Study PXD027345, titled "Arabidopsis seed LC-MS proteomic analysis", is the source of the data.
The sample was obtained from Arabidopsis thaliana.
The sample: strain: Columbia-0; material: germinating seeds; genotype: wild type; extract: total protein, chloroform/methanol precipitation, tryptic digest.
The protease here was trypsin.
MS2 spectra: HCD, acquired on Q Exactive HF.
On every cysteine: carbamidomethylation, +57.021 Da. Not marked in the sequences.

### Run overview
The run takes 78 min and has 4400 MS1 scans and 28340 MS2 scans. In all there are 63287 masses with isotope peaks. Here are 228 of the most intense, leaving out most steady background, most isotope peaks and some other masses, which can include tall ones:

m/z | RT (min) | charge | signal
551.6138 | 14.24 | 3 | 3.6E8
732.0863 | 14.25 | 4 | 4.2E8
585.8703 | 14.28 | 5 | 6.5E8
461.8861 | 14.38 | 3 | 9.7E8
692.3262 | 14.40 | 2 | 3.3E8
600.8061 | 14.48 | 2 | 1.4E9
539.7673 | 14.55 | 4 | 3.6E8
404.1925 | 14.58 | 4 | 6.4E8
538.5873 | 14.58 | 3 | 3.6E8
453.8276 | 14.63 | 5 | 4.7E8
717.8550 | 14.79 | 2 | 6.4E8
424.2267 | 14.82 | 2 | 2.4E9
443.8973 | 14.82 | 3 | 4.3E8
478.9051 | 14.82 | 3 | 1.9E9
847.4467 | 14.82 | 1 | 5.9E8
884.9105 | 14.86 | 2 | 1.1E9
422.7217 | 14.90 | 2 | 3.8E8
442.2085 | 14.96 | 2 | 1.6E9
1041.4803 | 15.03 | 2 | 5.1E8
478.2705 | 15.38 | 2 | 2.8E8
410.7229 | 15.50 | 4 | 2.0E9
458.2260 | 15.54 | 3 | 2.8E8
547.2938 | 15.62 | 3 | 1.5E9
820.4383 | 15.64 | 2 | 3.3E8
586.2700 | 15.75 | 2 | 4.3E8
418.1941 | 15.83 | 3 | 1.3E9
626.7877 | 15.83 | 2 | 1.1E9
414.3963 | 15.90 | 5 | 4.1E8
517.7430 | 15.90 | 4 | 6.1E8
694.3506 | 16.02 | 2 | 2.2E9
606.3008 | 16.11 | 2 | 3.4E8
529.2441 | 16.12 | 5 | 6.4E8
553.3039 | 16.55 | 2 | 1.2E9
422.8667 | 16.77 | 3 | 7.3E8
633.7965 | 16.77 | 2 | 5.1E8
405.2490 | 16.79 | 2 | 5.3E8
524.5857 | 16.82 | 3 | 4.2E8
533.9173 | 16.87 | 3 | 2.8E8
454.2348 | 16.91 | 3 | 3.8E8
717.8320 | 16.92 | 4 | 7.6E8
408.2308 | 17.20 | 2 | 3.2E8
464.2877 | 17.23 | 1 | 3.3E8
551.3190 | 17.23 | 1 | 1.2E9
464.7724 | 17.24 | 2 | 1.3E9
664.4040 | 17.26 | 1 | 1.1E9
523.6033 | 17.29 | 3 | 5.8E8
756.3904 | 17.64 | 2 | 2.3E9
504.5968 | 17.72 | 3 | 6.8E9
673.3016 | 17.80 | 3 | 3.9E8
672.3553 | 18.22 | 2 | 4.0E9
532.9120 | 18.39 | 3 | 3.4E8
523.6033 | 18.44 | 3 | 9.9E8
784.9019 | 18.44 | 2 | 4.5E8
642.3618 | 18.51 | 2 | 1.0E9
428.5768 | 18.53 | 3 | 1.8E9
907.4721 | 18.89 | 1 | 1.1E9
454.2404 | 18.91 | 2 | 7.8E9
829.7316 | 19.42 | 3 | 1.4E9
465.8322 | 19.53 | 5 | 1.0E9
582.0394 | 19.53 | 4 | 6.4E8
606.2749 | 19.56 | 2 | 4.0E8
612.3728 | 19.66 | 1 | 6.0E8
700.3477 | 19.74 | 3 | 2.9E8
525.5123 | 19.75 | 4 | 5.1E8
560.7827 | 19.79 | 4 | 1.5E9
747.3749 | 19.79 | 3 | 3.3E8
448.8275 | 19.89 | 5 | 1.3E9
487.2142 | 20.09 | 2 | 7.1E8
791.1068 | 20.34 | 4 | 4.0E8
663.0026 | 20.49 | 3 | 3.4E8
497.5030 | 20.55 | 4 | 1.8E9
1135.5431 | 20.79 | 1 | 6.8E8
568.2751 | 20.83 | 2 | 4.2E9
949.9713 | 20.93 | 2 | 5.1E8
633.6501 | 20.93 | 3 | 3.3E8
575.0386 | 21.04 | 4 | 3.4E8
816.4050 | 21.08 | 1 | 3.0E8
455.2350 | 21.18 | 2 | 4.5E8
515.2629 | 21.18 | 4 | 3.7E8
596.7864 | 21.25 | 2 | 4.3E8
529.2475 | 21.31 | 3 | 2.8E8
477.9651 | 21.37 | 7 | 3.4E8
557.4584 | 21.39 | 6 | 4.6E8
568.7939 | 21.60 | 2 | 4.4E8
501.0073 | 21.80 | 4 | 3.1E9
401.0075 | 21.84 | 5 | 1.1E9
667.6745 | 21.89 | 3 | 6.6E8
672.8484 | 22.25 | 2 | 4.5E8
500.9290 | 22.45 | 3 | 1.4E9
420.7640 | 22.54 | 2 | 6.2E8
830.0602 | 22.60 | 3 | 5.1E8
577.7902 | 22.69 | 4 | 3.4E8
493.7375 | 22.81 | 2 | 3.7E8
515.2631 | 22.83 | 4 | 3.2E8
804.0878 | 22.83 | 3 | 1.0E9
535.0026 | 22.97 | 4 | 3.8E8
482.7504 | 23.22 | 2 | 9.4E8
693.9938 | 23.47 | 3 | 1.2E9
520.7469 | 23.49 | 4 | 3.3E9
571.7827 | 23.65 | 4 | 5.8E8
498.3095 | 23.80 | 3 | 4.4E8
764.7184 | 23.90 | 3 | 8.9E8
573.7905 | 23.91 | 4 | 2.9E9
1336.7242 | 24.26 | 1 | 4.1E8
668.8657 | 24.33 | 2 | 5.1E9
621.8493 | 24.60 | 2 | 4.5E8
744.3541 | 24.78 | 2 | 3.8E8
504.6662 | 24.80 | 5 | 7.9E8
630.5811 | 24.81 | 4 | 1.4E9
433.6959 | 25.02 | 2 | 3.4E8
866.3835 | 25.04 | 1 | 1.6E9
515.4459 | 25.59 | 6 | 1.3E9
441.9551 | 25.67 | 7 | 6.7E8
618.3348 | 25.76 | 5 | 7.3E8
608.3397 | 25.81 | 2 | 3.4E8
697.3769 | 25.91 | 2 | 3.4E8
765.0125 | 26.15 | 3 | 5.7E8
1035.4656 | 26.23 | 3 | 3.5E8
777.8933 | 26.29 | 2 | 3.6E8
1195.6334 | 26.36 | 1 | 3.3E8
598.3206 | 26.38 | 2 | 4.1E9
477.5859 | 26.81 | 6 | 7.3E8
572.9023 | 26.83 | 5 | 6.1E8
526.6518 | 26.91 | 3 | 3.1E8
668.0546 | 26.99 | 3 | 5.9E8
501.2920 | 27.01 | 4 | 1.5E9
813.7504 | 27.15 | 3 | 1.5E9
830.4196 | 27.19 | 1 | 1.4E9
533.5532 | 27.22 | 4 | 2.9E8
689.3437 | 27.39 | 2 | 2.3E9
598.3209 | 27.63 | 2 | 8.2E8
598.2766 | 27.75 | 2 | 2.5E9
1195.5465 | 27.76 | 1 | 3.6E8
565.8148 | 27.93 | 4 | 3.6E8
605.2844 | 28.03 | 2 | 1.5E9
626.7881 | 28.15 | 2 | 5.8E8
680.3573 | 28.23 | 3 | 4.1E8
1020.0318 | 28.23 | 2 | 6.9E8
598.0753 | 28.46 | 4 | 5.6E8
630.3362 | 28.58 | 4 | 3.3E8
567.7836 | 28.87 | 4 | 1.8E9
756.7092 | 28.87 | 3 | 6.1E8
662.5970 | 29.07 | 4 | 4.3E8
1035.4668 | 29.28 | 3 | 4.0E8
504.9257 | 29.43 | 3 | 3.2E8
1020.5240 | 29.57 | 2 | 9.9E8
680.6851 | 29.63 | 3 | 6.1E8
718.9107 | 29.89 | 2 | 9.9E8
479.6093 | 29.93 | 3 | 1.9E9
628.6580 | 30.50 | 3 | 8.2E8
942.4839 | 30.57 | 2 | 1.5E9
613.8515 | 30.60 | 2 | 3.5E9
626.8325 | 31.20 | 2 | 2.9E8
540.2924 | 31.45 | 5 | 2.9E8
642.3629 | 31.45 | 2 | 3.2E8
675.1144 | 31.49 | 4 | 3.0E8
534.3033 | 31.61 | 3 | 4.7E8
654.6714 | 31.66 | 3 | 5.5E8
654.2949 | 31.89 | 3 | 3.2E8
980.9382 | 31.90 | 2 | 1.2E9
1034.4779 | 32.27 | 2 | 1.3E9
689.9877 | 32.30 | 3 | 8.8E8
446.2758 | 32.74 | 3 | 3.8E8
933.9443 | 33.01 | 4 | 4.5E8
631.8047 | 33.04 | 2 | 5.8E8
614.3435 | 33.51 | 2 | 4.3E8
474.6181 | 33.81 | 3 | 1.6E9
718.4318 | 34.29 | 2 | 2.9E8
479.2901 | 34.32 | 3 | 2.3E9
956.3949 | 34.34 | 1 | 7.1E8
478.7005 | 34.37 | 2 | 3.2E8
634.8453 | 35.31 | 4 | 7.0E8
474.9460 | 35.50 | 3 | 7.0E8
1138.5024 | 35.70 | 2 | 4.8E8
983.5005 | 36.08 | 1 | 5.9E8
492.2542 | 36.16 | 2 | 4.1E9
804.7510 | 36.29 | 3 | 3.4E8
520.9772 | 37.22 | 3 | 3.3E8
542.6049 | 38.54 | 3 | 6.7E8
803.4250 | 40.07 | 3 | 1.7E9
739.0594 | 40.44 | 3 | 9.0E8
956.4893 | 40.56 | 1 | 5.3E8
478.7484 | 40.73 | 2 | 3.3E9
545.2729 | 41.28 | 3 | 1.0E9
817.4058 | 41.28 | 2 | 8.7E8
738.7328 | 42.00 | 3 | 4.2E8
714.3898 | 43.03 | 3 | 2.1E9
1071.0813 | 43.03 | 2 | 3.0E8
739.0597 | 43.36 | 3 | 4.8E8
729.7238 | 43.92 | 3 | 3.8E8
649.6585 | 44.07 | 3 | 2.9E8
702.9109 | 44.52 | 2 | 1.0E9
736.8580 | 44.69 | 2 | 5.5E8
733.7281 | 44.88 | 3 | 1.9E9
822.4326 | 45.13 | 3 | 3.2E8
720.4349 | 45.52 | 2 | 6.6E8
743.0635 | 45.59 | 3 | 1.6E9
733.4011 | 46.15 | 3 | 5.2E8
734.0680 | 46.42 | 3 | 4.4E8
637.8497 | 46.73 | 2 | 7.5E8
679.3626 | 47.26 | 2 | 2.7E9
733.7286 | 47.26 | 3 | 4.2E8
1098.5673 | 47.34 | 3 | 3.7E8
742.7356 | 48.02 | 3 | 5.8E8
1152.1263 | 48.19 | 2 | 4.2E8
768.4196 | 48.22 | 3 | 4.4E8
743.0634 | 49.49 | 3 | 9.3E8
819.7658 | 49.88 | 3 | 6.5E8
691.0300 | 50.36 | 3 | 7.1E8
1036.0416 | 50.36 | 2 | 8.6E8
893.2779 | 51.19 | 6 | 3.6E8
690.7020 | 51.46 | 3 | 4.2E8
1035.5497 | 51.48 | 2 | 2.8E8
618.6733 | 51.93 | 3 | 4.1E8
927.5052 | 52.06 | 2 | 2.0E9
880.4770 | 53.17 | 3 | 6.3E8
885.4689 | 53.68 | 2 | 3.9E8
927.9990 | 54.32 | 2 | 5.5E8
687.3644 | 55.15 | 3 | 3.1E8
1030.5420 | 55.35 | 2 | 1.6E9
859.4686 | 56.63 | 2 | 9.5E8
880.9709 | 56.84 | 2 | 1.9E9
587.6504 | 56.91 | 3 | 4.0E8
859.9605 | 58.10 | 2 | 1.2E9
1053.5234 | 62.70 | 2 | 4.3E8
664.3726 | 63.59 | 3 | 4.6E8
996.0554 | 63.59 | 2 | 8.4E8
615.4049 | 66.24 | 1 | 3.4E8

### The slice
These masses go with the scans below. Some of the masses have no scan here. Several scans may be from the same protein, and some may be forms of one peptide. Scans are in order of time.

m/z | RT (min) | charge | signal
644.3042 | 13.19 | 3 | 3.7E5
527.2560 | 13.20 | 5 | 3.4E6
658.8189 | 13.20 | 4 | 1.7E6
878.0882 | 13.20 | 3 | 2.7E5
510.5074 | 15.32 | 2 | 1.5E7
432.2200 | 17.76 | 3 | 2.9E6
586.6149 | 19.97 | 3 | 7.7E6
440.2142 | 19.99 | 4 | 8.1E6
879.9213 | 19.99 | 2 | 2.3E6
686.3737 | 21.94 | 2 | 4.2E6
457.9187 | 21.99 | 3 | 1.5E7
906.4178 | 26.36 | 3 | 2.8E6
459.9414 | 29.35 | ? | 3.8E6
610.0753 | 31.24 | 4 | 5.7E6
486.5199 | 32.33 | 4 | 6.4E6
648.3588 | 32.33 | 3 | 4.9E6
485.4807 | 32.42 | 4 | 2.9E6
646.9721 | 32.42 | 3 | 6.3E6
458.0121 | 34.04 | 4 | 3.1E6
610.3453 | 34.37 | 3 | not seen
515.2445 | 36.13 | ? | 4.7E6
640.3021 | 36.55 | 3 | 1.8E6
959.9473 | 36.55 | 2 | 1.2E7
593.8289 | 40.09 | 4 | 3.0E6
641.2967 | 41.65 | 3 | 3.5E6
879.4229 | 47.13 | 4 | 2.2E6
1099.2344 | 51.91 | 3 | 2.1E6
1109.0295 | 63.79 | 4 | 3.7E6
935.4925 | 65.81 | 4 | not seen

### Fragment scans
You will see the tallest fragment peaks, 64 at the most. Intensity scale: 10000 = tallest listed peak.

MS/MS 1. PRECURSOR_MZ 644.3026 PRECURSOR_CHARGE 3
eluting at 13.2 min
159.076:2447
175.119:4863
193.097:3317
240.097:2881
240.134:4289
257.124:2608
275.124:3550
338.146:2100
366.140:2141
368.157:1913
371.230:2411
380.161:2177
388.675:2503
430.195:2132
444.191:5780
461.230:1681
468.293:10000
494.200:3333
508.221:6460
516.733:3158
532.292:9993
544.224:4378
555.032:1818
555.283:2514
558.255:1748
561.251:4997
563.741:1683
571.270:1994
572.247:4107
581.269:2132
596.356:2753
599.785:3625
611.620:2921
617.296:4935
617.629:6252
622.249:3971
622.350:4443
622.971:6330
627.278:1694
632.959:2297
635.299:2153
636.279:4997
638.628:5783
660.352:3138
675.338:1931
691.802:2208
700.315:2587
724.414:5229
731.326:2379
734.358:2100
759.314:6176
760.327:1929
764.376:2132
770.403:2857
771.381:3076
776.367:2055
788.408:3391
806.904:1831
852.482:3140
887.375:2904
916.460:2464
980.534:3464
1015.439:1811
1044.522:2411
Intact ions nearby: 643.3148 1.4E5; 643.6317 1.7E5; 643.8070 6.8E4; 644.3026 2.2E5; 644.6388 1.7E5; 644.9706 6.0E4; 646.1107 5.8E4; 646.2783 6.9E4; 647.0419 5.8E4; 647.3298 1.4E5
Plausible peptides:
1. [Acetyl]-ADHQQHQQQQQPIM[Oxidation]R [very high]
Fragment ions: 175.119: y1, 257.124: QQ internal, 338.146: a3, 366.140: b3, 380.161: b6++, 444.191: b7++, 468.293: y4-CH4SO, 494.200: b4, 508.221: b8++, 532.292: y4, 563.741: b9-NH3++, 572.247: b9++, 622.971: p-CH4SO+++, 627.278: b10-H2O++, 636.279: b10++, 638.628: p-NH3+++, 660.352: y5, 691.802: b11-NH3++, 700.315: b11++, 724.414: y6-CH4SO, 731.326: a6, 759.314: b6, 771.381: y6-NH3, 788.408: y6, 887.375: b7, 916.460: y7, 1015.439: b8, 1044.522: y8

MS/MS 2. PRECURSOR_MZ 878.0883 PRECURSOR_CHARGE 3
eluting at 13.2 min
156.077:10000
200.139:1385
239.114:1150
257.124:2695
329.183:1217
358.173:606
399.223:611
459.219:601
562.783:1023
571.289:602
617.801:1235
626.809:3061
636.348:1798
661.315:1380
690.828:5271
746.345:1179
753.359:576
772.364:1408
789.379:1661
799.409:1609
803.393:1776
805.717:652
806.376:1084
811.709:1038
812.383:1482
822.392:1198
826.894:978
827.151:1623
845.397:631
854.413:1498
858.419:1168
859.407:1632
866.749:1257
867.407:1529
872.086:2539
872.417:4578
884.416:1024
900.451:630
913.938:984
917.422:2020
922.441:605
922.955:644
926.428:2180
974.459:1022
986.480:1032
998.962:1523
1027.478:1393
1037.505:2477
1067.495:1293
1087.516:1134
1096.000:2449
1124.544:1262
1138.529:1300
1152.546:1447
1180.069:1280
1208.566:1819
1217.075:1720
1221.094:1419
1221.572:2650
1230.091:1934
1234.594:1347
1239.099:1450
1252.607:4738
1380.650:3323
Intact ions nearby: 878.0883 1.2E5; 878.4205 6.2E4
Plausible peptides:
1. AKELGHYTHSQPQQTHQTTTTTH [very high]
Fragment ions: 156.077: y1, 200.139: b2, 239.114: y2-H2O, 257.124: y2, 329.183: b3, 358.173: y3, 459.219: y4, 562.783: b10++, 617.801: b11-H2O++, 626.809: b11++, 636.348: b6, 661.315: y6, 690.828: y12++, 746.345: y13-NH3++, 789.379: y7, 799.409: b7, 803.393: b14++, 811.709: y21+++, 845.397: b15-NH3++, 854.413: y22+++, 872.086: p-H2O+++, 872.417: p-NH3+++, 900.451: b8, 913.938: b16-NH3++, 917.422: y16++, 922.441: b16++, 926.428: y8, 986.480: b17++, 998.962: y17++, 1027.478: y9, 1037.505: b9, 1067.495: y18++, 1087.516: b19++, 1096.000: y19++, 1124.544: b10, 1138.529: y10-NH3, 1152.546: y20++, 1180.069: b21-NH3++, 1208.566: y21-NH3++, 1217.075: y21++, 1230.091: b22-H2O++, 1234.594: b11-H2O, 1239.099: b22++, 1252.607: b11, 1380.650: y12

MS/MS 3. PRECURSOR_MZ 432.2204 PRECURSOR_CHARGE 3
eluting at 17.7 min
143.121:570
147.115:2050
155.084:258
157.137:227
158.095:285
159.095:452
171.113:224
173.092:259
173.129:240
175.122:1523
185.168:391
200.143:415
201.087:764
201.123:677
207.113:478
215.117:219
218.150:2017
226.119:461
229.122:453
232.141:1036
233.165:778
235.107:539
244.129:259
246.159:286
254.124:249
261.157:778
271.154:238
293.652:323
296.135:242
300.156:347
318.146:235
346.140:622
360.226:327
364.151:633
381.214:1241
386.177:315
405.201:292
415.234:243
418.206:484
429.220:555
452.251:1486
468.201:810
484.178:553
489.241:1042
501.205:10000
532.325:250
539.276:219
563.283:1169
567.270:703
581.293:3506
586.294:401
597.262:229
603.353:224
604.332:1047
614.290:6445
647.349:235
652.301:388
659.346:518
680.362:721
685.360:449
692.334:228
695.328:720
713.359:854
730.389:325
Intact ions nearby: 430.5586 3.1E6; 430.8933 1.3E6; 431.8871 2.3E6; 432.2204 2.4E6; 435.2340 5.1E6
Plausible peptides:
1. NRDDLVEAYAK selected as M+1 [very high]
Fragment ions: 147.115: y1, 173.092: EA-CO internal, 201.087: EA internal, 201.123: y2-NH3, 207.113: AY-CO internal, 218.150: y2, 235.107: AY internal, 254.124: b2-NH3, 271.154: b2, 300.156: VEA internal, 346.140: EAY-H2O internal, 364.151: EAY internal, 381.214: y3, 386.177: b3, 452.251: y4, 484.178: b4-NH3, 501.205: b4, 563.283: y5-H2O, 581.293: y5, 586.294: a5, 597.262: b5-NH3, 614.290: b5, 680.362: y6, 685.360: a6, 713.359: b6

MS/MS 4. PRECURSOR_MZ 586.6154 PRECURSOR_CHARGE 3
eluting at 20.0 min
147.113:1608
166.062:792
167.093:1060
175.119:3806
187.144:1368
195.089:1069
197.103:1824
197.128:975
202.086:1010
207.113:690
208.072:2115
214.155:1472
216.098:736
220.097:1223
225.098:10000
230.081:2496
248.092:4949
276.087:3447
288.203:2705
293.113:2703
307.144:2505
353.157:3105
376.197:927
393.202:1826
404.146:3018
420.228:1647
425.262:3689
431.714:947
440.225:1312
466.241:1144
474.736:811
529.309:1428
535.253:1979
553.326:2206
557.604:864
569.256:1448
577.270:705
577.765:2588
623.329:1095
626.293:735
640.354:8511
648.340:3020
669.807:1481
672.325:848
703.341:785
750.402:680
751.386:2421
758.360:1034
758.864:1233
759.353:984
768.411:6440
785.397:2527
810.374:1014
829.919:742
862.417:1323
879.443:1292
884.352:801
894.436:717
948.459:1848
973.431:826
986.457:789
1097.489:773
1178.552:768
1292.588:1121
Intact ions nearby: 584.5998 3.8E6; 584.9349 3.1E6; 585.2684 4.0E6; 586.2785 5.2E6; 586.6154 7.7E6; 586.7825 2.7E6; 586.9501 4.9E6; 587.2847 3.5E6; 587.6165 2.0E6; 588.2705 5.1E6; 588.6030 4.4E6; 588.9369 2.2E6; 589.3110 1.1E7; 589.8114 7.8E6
Plausible peptides:
1. SHQINTEYHLDLCK [very high]
Fragment ions: 147.113: y1, 197.103: a2, 225.098: b2, 307.144: y2, 353.157: b3, 393.202: y6++, 420.228: y3, 466.241: b4, 474.736: y7++, 535.253: y4, 557.604: y13+++, 648.340: y5, 669.807: b11++, 703.341: y11++, 758.360: y12-H2O++, 758.864: y12-NH3++, 785.397: y6, 810.374: b7, 948.459: y7, 973.431: b8, 1178.552: y9, 1292.588: y10

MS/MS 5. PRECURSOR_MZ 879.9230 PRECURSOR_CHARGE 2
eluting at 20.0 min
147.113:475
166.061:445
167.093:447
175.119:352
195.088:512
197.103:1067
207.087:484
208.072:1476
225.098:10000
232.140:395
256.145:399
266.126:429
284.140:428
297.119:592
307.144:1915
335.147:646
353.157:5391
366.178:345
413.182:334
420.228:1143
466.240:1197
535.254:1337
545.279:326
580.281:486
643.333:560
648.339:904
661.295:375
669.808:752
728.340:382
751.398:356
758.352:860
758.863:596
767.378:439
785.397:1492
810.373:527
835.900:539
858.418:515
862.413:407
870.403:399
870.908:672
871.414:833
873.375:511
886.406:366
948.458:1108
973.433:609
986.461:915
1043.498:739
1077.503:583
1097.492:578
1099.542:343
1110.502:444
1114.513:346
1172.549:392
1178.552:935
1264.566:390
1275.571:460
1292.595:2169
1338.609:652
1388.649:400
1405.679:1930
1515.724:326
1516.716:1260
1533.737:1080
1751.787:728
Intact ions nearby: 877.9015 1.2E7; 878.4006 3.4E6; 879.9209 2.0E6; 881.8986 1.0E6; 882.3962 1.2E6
Plausible peptides:
1. SHQINTEYHLDLCK selected as M+1 [very high]
Fragment ions: 147.113: y1, 197.103: a2, 207.087: b2-H2O, 225.098: b2, 266.126: HQ internal, 307.144: y2, 335.147: b3-H2O, 353.157: b3, 366.178: HLD internal, 420.228: y3, 466.240: b4, 535.254: y4, 580.281: b5, 648.339: y5, 661.295: b11-NH3++, 669.808: b11++, 758.863: y12-NH3++, 767.378: y12++, 785.397: y6, 810.373: b7, 835.900: y13++, 870.908: p-NH3++, 871.414: p-NH3++ isotope, 948.458: y7, 973.433: b8, 1077.503: y8, 1110.502: b9, 1178.552: y9, 1275.571: y10-NH3, 1292.595: y10, 1338.609: b11, 1388.649: y11-NH3, 1405.679: y11, 1515.724: y12-H2O, 1516.716: y12-NH3, 1533.737: y12

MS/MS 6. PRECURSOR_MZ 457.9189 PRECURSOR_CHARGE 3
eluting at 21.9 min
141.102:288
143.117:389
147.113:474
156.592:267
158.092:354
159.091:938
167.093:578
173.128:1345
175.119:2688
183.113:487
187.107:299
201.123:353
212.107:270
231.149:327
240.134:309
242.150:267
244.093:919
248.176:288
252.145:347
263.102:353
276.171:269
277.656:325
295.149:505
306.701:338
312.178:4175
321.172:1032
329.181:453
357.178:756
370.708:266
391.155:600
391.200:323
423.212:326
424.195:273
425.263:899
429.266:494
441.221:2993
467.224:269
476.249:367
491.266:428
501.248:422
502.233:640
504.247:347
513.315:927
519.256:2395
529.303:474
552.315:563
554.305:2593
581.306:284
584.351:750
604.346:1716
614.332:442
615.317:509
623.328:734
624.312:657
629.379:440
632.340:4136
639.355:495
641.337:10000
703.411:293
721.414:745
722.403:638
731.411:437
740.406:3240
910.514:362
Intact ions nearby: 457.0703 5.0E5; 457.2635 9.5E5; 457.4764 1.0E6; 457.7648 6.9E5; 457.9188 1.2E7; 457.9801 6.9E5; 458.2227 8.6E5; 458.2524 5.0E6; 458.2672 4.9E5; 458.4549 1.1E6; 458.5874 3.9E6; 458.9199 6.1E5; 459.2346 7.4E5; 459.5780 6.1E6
Plausible peptides:
1. KFDAGIVSLEHR [very high]
Fragment ions: 156.592: y2++, 158.092: y1-NH3, 173.128: SL-CO internal, 175.119: y1, 183.113: SL-H2O internal, 187.107: VS internal, 201.123: SL internal, 212.107: y3-H2O++, 242.150: AGI internal, 244.093: DAG internal, 248.176: a2, 263.102: FD internal, 276.171: b2, 277.656: y4++, 295.149: y2-NH3, 312.178: y2, 321.172: y5++, 357.178: DAGI internal, 370.708: y6++, 391.200: b3, 423.212: y3-H2O, 424.195: y3-NH3, 441.221: y3, 467.224: SLEH internal, 501.248: b5-H2O, 502.233: b5-NH3, 519.256: b5, 554.305: y4, 604.346: a6, 614.332: b6-H2O, 615.317: b6-NH3, 623.328: y5-H2O, 624.312: y5-NH3, 632.340: b6, 641.337: y5, 703.411: a7, 731.411: b7, 740.406: y6, 910.514: y8

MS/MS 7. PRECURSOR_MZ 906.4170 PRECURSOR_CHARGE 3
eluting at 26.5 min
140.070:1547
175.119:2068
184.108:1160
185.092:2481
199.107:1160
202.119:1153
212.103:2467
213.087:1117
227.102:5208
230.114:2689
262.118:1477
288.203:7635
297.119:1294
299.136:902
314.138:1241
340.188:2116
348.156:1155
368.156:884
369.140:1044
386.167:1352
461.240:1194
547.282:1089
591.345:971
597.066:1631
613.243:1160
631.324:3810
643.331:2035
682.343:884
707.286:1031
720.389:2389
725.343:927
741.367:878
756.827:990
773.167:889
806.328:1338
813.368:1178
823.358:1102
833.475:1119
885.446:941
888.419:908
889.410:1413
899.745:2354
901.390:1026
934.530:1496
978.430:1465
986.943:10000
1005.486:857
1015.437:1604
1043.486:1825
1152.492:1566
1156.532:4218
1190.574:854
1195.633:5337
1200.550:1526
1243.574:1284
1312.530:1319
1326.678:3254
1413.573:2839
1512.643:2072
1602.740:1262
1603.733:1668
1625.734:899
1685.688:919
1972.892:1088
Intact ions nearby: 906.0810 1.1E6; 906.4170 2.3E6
Plausible peptides:
1. QTSSPELPSYIVTCHNCGHGSDLR selected as M+2 [very high]
Fragment ions: 175.119: y1, 185.092: SP internal, 199.107: PE-CO internal, 202.119: y3++, 212.103: b2-H2O, 213.087: b2-NH3, 227.102: PE internal, 230.114: b2, 288.203: y2, 299.136: b3-H2O, 340.188: PEL internal, 348.156: PSY internal, 386.167: b4-H2O, 461.240: LPSY internal, 547.282: y5, 613.243: b6-NH3, 707.286: y12++, 725.343: b7-H2O, 741.367: y7, 756.827: y13++, 813.368: y14++, 899.745: p-H2O+++, 901.390: y8, 978.430: y17-NH3++, 986.943: y17++, 1015.437: y9, 1043.486: y18++, 1152.492: y10, 1156.532: y20++, 1243.574: y22++, 1312.530: y11, 1413.573: y12, 1512.643: y13, 1625.734: y14, 1972.892: y17

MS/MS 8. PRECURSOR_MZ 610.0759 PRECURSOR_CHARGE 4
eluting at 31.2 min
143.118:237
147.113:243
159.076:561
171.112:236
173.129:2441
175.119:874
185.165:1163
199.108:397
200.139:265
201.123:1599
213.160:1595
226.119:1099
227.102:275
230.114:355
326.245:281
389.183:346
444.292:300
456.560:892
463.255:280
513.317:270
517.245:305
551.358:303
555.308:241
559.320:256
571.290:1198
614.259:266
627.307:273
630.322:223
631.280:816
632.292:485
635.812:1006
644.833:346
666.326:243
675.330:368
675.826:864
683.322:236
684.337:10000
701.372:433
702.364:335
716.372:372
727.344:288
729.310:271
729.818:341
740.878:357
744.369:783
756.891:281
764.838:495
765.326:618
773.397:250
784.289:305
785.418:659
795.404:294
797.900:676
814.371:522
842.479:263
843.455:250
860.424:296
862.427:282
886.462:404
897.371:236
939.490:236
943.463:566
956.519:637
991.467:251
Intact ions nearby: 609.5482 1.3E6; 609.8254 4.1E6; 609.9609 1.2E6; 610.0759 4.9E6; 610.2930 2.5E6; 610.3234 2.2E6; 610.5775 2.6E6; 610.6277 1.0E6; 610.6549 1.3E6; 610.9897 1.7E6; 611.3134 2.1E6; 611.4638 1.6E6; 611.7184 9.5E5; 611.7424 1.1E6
Plausible peptides:
1. LVLPQYQNIPESEIQESHRR selected as M+1 [very high]
Fragment ions: 175.119: y1, 185.165: a2, 199.108: PE-CO internal, 213.160: b2, 226.119: PQ internal, 227.102: PE internal, 326.245: b3, 389.183: PQY internal, 456.560: y11+++, 463.255: y7++, 517.245: PQYQ internal, 551.358: b5, 555.308: y4, 571.290: y9++, 631.280: PQYQN internal, 635.812: y10++, 675.330: y11-H2O++, 675.826: y11-NH3++, 684.337: y11++, 740.878: y12++, 744.369: PQYQNI internal, 797.900: y13++, 842.479: b7, 939.490: b8-NH3, 943.463: y15++, 956.519: b8

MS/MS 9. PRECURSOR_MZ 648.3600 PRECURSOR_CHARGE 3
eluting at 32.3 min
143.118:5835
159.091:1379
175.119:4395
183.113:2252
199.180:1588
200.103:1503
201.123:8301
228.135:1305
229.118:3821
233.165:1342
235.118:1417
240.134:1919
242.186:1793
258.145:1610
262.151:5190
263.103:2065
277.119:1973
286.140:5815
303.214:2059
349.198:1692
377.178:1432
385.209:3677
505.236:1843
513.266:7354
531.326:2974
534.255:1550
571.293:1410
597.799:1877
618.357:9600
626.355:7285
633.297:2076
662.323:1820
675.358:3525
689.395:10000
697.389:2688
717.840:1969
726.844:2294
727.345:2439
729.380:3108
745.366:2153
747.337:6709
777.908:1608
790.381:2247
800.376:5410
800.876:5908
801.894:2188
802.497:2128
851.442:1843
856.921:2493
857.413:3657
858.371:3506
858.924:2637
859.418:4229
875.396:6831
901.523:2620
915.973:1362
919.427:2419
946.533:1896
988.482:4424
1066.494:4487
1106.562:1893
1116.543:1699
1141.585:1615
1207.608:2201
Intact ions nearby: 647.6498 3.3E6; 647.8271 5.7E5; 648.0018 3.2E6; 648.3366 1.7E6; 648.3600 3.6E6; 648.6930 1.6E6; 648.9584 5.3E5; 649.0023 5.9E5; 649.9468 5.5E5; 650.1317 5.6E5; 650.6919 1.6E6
Plausible peptides:
1. LKFPHLTCGSLASSAVVR [very high]
Fragment ions: 175.119: y1, 240.134: GSL-H2O internal, 242.186: b2, 258.145: GSL internal, 531.326: y5, 571.293: b10++, 618.357: y6, 689.395: y7, 729.380: y14++, 777.908: y15++, 851.442: y16++, 946.533: y10, 1106.562: y11, 1141.585: b10, 1207.608: y12

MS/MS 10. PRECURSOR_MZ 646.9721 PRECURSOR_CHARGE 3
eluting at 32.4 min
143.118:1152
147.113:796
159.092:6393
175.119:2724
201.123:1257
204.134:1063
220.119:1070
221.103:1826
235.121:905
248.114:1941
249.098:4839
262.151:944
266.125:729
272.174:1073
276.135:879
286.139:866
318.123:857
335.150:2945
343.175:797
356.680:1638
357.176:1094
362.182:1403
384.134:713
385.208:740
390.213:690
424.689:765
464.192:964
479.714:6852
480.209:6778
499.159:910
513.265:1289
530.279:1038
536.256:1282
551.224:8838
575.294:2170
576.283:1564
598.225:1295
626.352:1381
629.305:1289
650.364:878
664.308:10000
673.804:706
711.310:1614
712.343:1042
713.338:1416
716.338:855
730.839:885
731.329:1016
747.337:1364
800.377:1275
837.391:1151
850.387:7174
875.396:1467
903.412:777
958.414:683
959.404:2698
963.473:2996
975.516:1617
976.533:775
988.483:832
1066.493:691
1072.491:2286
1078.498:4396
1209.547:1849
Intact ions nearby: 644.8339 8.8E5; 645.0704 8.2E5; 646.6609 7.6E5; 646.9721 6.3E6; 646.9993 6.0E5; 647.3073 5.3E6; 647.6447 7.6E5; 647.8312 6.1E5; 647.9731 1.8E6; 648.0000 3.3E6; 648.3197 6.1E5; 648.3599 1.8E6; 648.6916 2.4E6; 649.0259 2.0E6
Plausible peptides:
1. QHIVDHMDLWLSECR [very high]
Fragment ions: 159.092: Imm-W, 175.119: y1, 201.123: LS internal, 248.114: b2-H2O, 249.098: b2-NH3, 266.125: b2, 318.123: y2-NH3, 335.150: y2, 356.680: b6-H2O++, 357.176: b6-NH3++, 362.182: b3-NH3, 384.134: DHM internal, 464.192: y3, 479.714: b8-H2O++, 480.209: b8-NH3++, 499.159: DHMD internal, 536.256: b9-H2O++, 551.224: y4, 575.294: b5-H2O, 576.283: b5-NH3, 664.308: y5, 673.804: y10++, 713.338: b6-NH3, 837.391: y13++, 850.387: y6, 958.414: b8-H2O, 959.404: b8-NH3, 963.473: y7, 1072.491: b9-NH3, 1078.498: y8, 1209.547: y9

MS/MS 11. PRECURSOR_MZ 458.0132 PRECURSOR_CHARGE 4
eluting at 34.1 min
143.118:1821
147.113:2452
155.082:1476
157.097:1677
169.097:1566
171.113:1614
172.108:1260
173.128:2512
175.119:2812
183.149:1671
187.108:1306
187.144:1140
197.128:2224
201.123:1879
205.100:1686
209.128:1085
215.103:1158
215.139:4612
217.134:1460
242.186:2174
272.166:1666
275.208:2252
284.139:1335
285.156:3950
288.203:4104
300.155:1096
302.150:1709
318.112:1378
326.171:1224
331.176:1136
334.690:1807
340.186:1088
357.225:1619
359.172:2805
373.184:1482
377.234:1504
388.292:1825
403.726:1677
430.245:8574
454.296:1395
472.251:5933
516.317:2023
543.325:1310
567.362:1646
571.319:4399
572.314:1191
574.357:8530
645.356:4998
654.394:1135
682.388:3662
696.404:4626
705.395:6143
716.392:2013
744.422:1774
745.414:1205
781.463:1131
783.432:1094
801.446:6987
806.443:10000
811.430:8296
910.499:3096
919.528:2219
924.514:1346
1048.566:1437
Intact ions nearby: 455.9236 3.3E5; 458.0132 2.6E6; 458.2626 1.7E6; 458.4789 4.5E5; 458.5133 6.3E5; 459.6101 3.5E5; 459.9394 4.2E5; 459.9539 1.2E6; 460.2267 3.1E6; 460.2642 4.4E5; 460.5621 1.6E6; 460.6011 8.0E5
Plausible peptides:
1. VDTRVPIEITMGELKK [very high]
Fragment ions: 147.113: y1, 187.108: a2, 215.103: b2, 275.208: y2, 300.155: GEL internal, 318.112: MGE internal, 334.690: b6++, 340.186: PIE internal, 357.225: TRV internal, 373.184: DTR internal, 388.292: y3, 403.726: y7++, 472.251: b4, 543.325: a5, 571.319: b5, 574.357: y5, 705.395: y6, 781.463: b7, 806.443: y7, 910.499: b8, 919.528: y8, 1048.566: y9

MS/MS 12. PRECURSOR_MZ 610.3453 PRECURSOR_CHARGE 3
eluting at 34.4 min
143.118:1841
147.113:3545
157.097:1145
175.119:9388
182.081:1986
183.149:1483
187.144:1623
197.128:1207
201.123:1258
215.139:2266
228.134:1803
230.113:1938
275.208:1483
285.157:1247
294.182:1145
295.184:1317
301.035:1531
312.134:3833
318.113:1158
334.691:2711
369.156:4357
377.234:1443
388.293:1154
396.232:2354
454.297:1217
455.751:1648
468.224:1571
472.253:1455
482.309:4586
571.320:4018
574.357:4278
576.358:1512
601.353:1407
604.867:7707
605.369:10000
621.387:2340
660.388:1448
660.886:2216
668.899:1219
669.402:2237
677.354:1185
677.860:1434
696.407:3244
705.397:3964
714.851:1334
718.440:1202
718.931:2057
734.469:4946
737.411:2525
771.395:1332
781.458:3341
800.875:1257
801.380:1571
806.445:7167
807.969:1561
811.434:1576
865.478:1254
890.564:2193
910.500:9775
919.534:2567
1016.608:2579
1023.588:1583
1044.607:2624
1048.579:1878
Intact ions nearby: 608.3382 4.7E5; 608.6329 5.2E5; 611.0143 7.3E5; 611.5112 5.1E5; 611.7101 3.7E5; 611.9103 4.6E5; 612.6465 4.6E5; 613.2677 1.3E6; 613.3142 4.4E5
The same neutral mass as scan 11, in a different charge state and at about the same time. The peaks in common include scan 11's y1, y2, y3, y5, y6, y7, y8 and y9.
Plausible peptides:
1. VDTRVPIEITMGELKK [very high]
Fragment ions: 147.113: y1, 275.208: y2, 318.113: MGE internal, 334.691: b6++, 388.293: y3, 455.751: b8++, 472.253: b4, 571.320: b5, 574.357: y5, 705.397: y6, 781.458: b7, 806.445: y7, 807.969: y14++, 865.478: y15++, 910.500: b8, 919.534: y8, 1023.588: b9, 1048.579: y9

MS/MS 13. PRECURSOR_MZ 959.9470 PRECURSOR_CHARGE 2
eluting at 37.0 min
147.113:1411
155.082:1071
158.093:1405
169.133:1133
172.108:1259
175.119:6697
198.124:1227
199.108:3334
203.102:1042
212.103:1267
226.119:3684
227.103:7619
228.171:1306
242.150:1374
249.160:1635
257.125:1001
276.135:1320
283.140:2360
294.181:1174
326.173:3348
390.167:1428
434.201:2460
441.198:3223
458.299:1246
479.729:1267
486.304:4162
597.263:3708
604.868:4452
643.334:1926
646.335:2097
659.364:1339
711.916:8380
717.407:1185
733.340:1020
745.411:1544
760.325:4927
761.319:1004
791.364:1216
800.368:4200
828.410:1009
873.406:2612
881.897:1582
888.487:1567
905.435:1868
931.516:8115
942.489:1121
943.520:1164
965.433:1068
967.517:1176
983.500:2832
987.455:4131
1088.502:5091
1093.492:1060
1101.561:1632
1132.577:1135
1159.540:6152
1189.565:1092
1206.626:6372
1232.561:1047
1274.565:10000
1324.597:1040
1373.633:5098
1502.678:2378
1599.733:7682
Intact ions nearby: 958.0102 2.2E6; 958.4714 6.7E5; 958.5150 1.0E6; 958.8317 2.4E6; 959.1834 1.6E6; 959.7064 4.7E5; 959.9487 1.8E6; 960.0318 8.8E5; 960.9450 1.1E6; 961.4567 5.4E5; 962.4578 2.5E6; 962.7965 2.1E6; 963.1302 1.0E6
Plausible peptides:
1. GVYPEVDATNLYYGSDR [very high]
Fragment ions: 158.093: y1-NH3, 175.119: y1, 326.173: PEV internal, 390.167: YPE internal, 434.201: y4, 441.198: PEVD internal, 597.263: y5, 760.325: y6, 791.364: y14-H2O++, 800.368: y14++, 873.406: y7, 881.897: y15++, 987.455: y8, 1088.502: y9, 1159.540: y10, 1274.565: y11, 1373.633: y12, 1502.678: y13, 1599.733: y14

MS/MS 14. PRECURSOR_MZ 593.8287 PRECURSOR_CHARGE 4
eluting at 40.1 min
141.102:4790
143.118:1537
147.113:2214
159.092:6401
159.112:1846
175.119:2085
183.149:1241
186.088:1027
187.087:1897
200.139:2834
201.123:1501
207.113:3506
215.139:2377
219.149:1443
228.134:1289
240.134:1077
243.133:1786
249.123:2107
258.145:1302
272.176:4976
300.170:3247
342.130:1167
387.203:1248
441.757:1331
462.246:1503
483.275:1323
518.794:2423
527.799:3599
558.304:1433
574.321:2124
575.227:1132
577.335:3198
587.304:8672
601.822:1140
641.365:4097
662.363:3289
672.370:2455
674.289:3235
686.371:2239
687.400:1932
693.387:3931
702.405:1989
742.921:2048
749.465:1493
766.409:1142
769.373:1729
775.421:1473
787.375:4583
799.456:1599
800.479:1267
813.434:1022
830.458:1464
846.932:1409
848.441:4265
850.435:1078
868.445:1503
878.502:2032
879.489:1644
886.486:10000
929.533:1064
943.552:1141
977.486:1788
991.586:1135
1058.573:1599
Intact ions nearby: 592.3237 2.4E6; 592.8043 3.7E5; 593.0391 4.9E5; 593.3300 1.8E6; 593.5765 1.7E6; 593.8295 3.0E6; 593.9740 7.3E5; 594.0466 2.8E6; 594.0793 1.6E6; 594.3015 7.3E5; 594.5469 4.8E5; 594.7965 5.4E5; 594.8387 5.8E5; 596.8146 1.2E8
Plausible peptides:
1. RAHAVHPITAVQIEWSLWTR selected as M+1 [very high]
Fragment ions: 159.092: Imm-W, 175.119: y1, 387.203: WSL internal, 441.757: b8++, 462.246: y3, 483.275: b9-H2O++, 518.794: b10-H2O++, 527.799: b10++, 558.304: y4-NH3, 577.335: b11++, 641.365: b12++, 662.363: y5, 672.370: b6, 848.441: y6, 977.486: y7

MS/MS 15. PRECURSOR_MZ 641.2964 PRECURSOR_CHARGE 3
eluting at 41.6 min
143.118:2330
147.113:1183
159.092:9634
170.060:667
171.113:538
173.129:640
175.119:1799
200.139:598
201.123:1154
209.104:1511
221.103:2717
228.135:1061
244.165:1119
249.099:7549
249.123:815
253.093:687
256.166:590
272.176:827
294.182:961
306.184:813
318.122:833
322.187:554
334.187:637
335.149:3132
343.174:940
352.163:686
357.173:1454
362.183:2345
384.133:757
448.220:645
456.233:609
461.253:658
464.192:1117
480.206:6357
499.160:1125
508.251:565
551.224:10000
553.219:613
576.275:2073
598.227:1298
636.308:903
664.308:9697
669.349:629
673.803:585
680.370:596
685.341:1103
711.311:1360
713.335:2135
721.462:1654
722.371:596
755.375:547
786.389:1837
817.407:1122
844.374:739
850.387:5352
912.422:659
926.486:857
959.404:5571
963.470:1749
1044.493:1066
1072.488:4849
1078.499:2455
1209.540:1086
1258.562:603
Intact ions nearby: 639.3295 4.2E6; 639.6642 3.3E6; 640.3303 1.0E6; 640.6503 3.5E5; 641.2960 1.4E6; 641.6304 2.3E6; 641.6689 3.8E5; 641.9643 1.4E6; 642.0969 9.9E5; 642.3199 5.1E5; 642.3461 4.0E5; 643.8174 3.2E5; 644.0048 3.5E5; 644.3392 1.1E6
Compared with scan 10, this peptide measures about 17.03 Da lighter. The peaks in common include that scan's y3, y4, y5, y6, y7, y8, y9 and y10++. Shifted by that mass: that scan's b2 to 249.099.
Plausible peptides:
1. [Gln->pyro-Glu]-QHIVDHMDLWLSECR [very high]
Fragment ions: 159.092: Imm-W, 173.129: LS-CO internal, 175.119: y1, 201.123: LS internal, 221.103: a2, 249.099: b2, 253.093: DH internal, 318.122: y2-NH3, 334.187: a3, 335.149: y2, 352.163: VDH internal, 357.173: b6++, 362.183: b3, 384.133: DHM internal, 461.253: b4, 464.192: y3, 480.206: b8++, 499.160: DHMD internal, 551.224: y4, 576.275: b5, 664.308: y5, 673.803: y10++, 685.341: a6, 713.335: b6, 844.374: b7, 850.387: y6, 959.404: b8, 963.470: y7, 1044.493: a9, 1072.488: b9, 1078.499: y8, 1209.540: y9, 1258.562: b10

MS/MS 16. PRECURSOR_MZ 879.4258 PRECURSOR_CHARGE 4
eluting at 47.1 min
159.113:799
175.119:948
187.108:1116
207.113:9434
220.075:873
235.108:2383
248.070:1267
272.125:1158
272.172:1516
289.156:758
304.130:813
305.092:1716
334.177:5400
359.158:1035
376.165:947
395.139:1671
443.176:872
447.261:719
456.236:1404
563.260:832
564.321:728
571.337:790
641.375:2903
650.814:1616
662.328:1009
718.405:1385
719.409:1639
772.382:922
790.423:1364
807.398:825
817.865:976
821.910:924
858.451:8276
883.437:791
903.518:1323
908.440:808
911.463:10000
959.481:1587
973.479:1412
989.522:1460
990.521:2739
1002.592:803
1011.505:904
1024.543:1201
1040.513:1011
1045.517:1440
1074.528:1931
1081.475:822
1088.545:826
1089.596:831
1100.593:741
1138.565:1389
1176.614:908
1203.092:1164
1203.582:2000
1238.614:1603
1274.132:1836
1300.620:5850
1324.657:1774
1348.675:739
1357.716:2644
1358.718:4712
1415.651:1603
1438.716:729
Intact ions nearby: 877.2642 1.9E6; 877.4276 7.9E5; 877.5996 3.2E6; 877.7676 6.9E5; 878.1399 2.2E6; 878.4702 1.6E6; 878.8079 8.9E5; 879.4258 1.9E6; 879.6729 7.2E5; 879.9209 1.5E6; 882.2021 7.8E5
Plausible peptides: no reliable match

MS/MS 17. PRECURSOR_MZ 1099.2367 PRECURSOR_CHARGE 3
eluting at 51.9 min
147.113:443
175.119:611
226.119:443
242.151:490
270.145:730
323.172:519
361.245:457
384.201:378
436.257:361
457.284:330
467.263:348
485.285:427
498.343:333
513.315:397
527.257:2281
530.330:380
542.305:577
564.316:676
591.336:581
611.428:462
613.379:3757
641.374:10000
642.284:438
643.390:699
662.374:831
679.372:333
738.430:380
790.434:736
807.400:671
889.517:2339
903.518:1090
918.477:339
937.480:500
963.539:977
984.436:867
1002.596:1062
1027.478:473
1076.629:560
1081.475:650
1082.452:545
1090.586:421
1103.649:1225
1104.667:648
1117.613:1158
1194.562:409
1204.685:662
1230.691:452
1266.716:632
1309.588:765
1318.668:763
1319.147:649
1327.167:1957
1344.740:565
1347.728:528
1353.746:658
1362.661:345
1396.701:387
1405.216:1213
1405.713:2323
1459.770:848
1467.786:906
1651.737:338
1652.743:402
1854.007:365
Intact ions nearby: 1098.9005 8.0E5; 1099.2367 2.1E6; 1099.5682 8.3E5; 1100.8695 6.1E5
Plausible peptides: no reliable match

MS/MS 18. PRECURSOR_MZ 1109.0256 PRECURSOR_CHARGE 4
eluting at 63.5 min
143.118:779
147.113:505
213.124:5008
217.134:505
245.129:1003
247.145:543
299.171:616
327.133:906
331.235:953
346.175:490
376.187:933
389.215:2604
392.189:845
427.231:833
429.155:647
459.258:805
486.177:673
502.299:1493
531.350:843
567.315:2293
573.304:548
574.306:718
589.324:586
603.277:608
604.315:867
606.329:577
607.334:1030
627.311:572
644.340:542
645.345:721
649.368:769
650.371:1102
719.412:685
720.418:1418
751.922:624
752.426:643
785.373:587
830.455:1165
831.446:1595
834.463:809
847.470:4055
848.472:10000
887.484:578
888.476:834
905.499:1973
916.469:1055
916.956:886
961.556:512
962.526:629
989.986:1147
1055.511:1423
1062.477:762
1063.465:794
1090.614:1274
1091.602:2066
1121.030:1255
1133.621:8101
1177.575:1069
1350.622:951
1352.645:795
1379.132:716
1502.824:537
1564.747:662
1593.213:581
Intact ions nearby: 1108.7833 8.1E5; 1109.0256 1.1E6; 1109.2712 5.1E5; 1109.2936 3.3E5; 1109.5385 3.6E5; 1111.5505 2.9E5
Plausible peptides:
1. YYEYLDHLRVPDGPIFMMICGEGPCN[Deamidated]GIPNDYITVLAK selected as M+1 [moderate]
2. YYEYLDHLRVPDGPIFMMICGEGPCNGIPNDYITVLAK selected as M+2 [very low]
Fragment ions (best match): 147.113: y1, 327.133: b2, 331.235: y3, 531.350: y5, 567.315: y10++, 603.277: PNDYI internal, 627.311: PDGPIF internal, 905.499: y8-NH3, 989.986: b16++, 1055.511: b17++, 1121.030: b18++, 1133.621: y10, 1177.575: b19++, 1350.622: b22++, 1379.132: b23++, 1564.747: b12

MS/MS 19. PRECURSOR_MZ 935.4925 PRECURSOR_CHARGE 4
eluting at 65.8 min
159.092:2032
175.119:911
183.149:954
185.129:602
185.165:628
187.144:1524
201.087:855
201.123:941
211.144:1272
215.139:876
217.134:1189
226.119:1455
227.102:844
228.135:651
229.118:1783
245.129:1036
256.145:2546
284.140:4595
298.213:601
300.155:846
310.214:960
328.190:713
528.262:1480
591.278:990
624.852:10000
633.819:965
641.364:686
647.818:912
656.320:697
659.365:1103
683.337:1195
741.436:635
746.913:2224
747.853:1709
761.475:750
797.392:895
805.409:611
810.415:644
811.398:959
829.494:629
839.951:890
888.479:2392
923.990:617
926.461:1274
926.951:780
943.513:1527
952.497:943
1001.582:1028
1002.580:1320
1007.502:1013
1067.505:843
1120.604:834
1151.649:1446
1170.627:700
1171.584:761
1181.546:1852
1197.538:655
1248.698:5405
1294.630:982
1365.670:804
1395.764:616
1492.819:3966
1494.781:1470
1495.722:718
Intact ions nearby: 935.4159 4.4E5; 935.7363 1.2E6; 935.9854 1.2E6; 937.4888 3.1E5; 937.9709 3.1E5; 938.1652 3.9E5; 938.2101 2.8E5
Plausible peptides:
1. IDVFSKDFDNIAEVELGAPWPFPPLEATATLAHK [high]
Fragment ions: 159.092: Imm-W, 183.149: PL-CO internal, 185.129: IA internal, 187.144: TL-CO internal, 201.087: AE internal, 201.123: a2, 211.144: PL internal, 215.139: TL internal, 217.134: PF-CO internal, 226.119: GAP internal, 228.135: NI internal, 229.118: b2, 245.129: PF internal, 256.145: PW-CO internal, 284.140: PW internal, 300.155: AEV internal, 328.190: b3, 528.262: PWPF internal, 591.278: b10++, 624.852: y12++, 647.818: b11++, 683.337: b12++, 746.913: y14++, 747.853: b13++, 797.392: b14++, 805.409: b7, 839.951: y15++, 888.479: y16++, 923.990: y17++, 943.513: y18-H2O++, 952.497: y18++, 1067.505: b9, 1151.649: y11, 1181.546: b10, 1248.698: y12, 1294.630: b11, 1365.670: b12, 1395.764: y13, 1492.819: y14

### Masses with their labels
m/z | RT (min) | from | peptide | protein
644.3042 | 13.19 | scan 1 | [Acetyl]-ADHQQHQQQQQPIM[Oxidation]R | Oleosin (O82308)
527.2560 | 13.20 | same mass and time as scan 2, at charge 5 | AKELGHYTHSQPQQTHQTTTTTH | Oleosin (O82308)
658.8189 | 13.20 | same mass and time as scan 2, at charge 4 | AKELGHYTHSQPQQTHQTTTTTH | Oleosin (O82308)
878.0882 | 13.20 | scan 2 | AKELGHYTHSQPQQTHQTTTTTH | Oleosin (O82308)
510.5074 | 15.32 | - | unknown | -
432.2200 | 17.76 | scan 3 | NRDDLVEAYAK selected as M+1 | hypothetical protein (A0A7G2F3V5)
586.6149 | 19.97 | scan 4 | SHQINTEYHLDLCK | hypothetical protein (A0A7G2F3V5)
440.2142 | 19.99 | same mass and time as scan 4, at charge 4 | SHQINTEYHLDLCK | hypothetical protein (A0A7G2F3V5)
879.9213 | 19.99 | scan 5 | SHQINTEYHLDLCK selected as M+1 | hypothetical protein (A0A7G2F3V5)
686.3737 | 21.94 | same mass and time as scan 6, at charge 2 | KFDAGIVSLEHR | hypothetical protein (A0A7G2F3V5)
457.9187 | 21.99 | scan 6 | KFDAGIVSLEHR | hypothetical protein (A0A7G2F3V5)
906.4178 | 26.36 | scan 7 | QTSSPELPSYIVTCHNCGHGSDLR selected as M+2 | hypothetical protein (A0A7G2F3V5)
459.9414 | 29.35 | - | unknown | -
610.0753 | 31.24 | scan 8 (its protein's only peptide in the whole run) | LVLPQYQNIPESEIQESHRR selected as M+1 | At1g07040 (rests on one peptide)
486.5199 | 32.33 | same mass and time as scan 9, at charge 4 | LKFPHLTCGSLASSAVVR | hypothetical protein (A0A7G2F3V5)
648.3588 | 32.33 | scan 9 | LKFPHLTCGSLASSAVVR | hypothetical protein (A0A7G2F3V5)
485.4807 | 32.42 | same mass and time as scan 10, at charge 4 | QHIVDHMDLWLSECR | hypothetical protein (A0A7G2F3V5)
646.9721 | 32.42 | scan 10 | QHIVDHMDLWLSECR | hypothetical protein (A0A7G2F3V5)
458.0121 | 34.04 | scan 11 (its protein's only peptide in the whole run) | VDTRVPIEITMGELKK | At1g60710 (rests on one peptide)
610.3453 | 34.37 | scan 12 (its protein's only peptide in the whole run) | VDTRVPIEITMGELKK | At1g60710 (rests on one peptide)
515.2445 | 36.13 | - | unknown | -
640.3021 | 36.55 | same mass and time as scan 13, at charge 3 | GVYPEVDATNLYYGSDR | hypothetical protein (A0A7G2F3V5)
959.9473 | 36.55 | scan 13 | GVYPEVDATNLYYGSDR | hypothetical protein (A0A7G2F3V5)
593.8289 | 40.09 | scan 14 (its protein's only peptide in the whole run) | RAHAVHPITAVQIEWSLWTR selected as M+1 | At1g60710 (rests on one peptide)
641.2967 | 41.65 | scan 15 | [Gln->pyro-Glu]-QHIVDHMDLWLSECR | hypothetical protein (A0A7G2F3V5)
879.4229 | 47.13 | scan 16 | unknown | -
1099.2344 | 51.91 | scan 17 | unknown | -
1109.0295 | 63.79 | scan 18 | YYEYLDHLRVPDGPIFMMICGEGPCN[Deamidated]GIPNDYITVLAK selected as M+1 (uncertain) | hypothetical protein (A0A7G2F3V5)
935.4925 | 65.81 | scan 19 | IDVFSKDFDNIAEVELGAPWPFPPLEATATLAHK | PAP6

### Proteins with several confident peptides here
- Scans 1 and 2: 2 peptides of Oleosin (At2g25890, O82308). These scans cover residues 27-41 and 152-174 of its 174 residues.
- Scans 3, 4, 5, 6, 7, 9, 10, 13, 15 and 18: 8 peptides of hypothetical protein (AT9943_LOCUS17657, A0A7G2F3V5). These scans cover residues 107-118, 188-205, 360-373, 529-566, 752-762, 839-855, 877-900 and 927-941 of its 948 residues.
- Scans 11, 12 and 14: 2 peptides of Probable aldo-keto reductase 4 (At1g60710, Q93ZN2). These scans cover residues 132-147 and 169-188 of its 345 residues.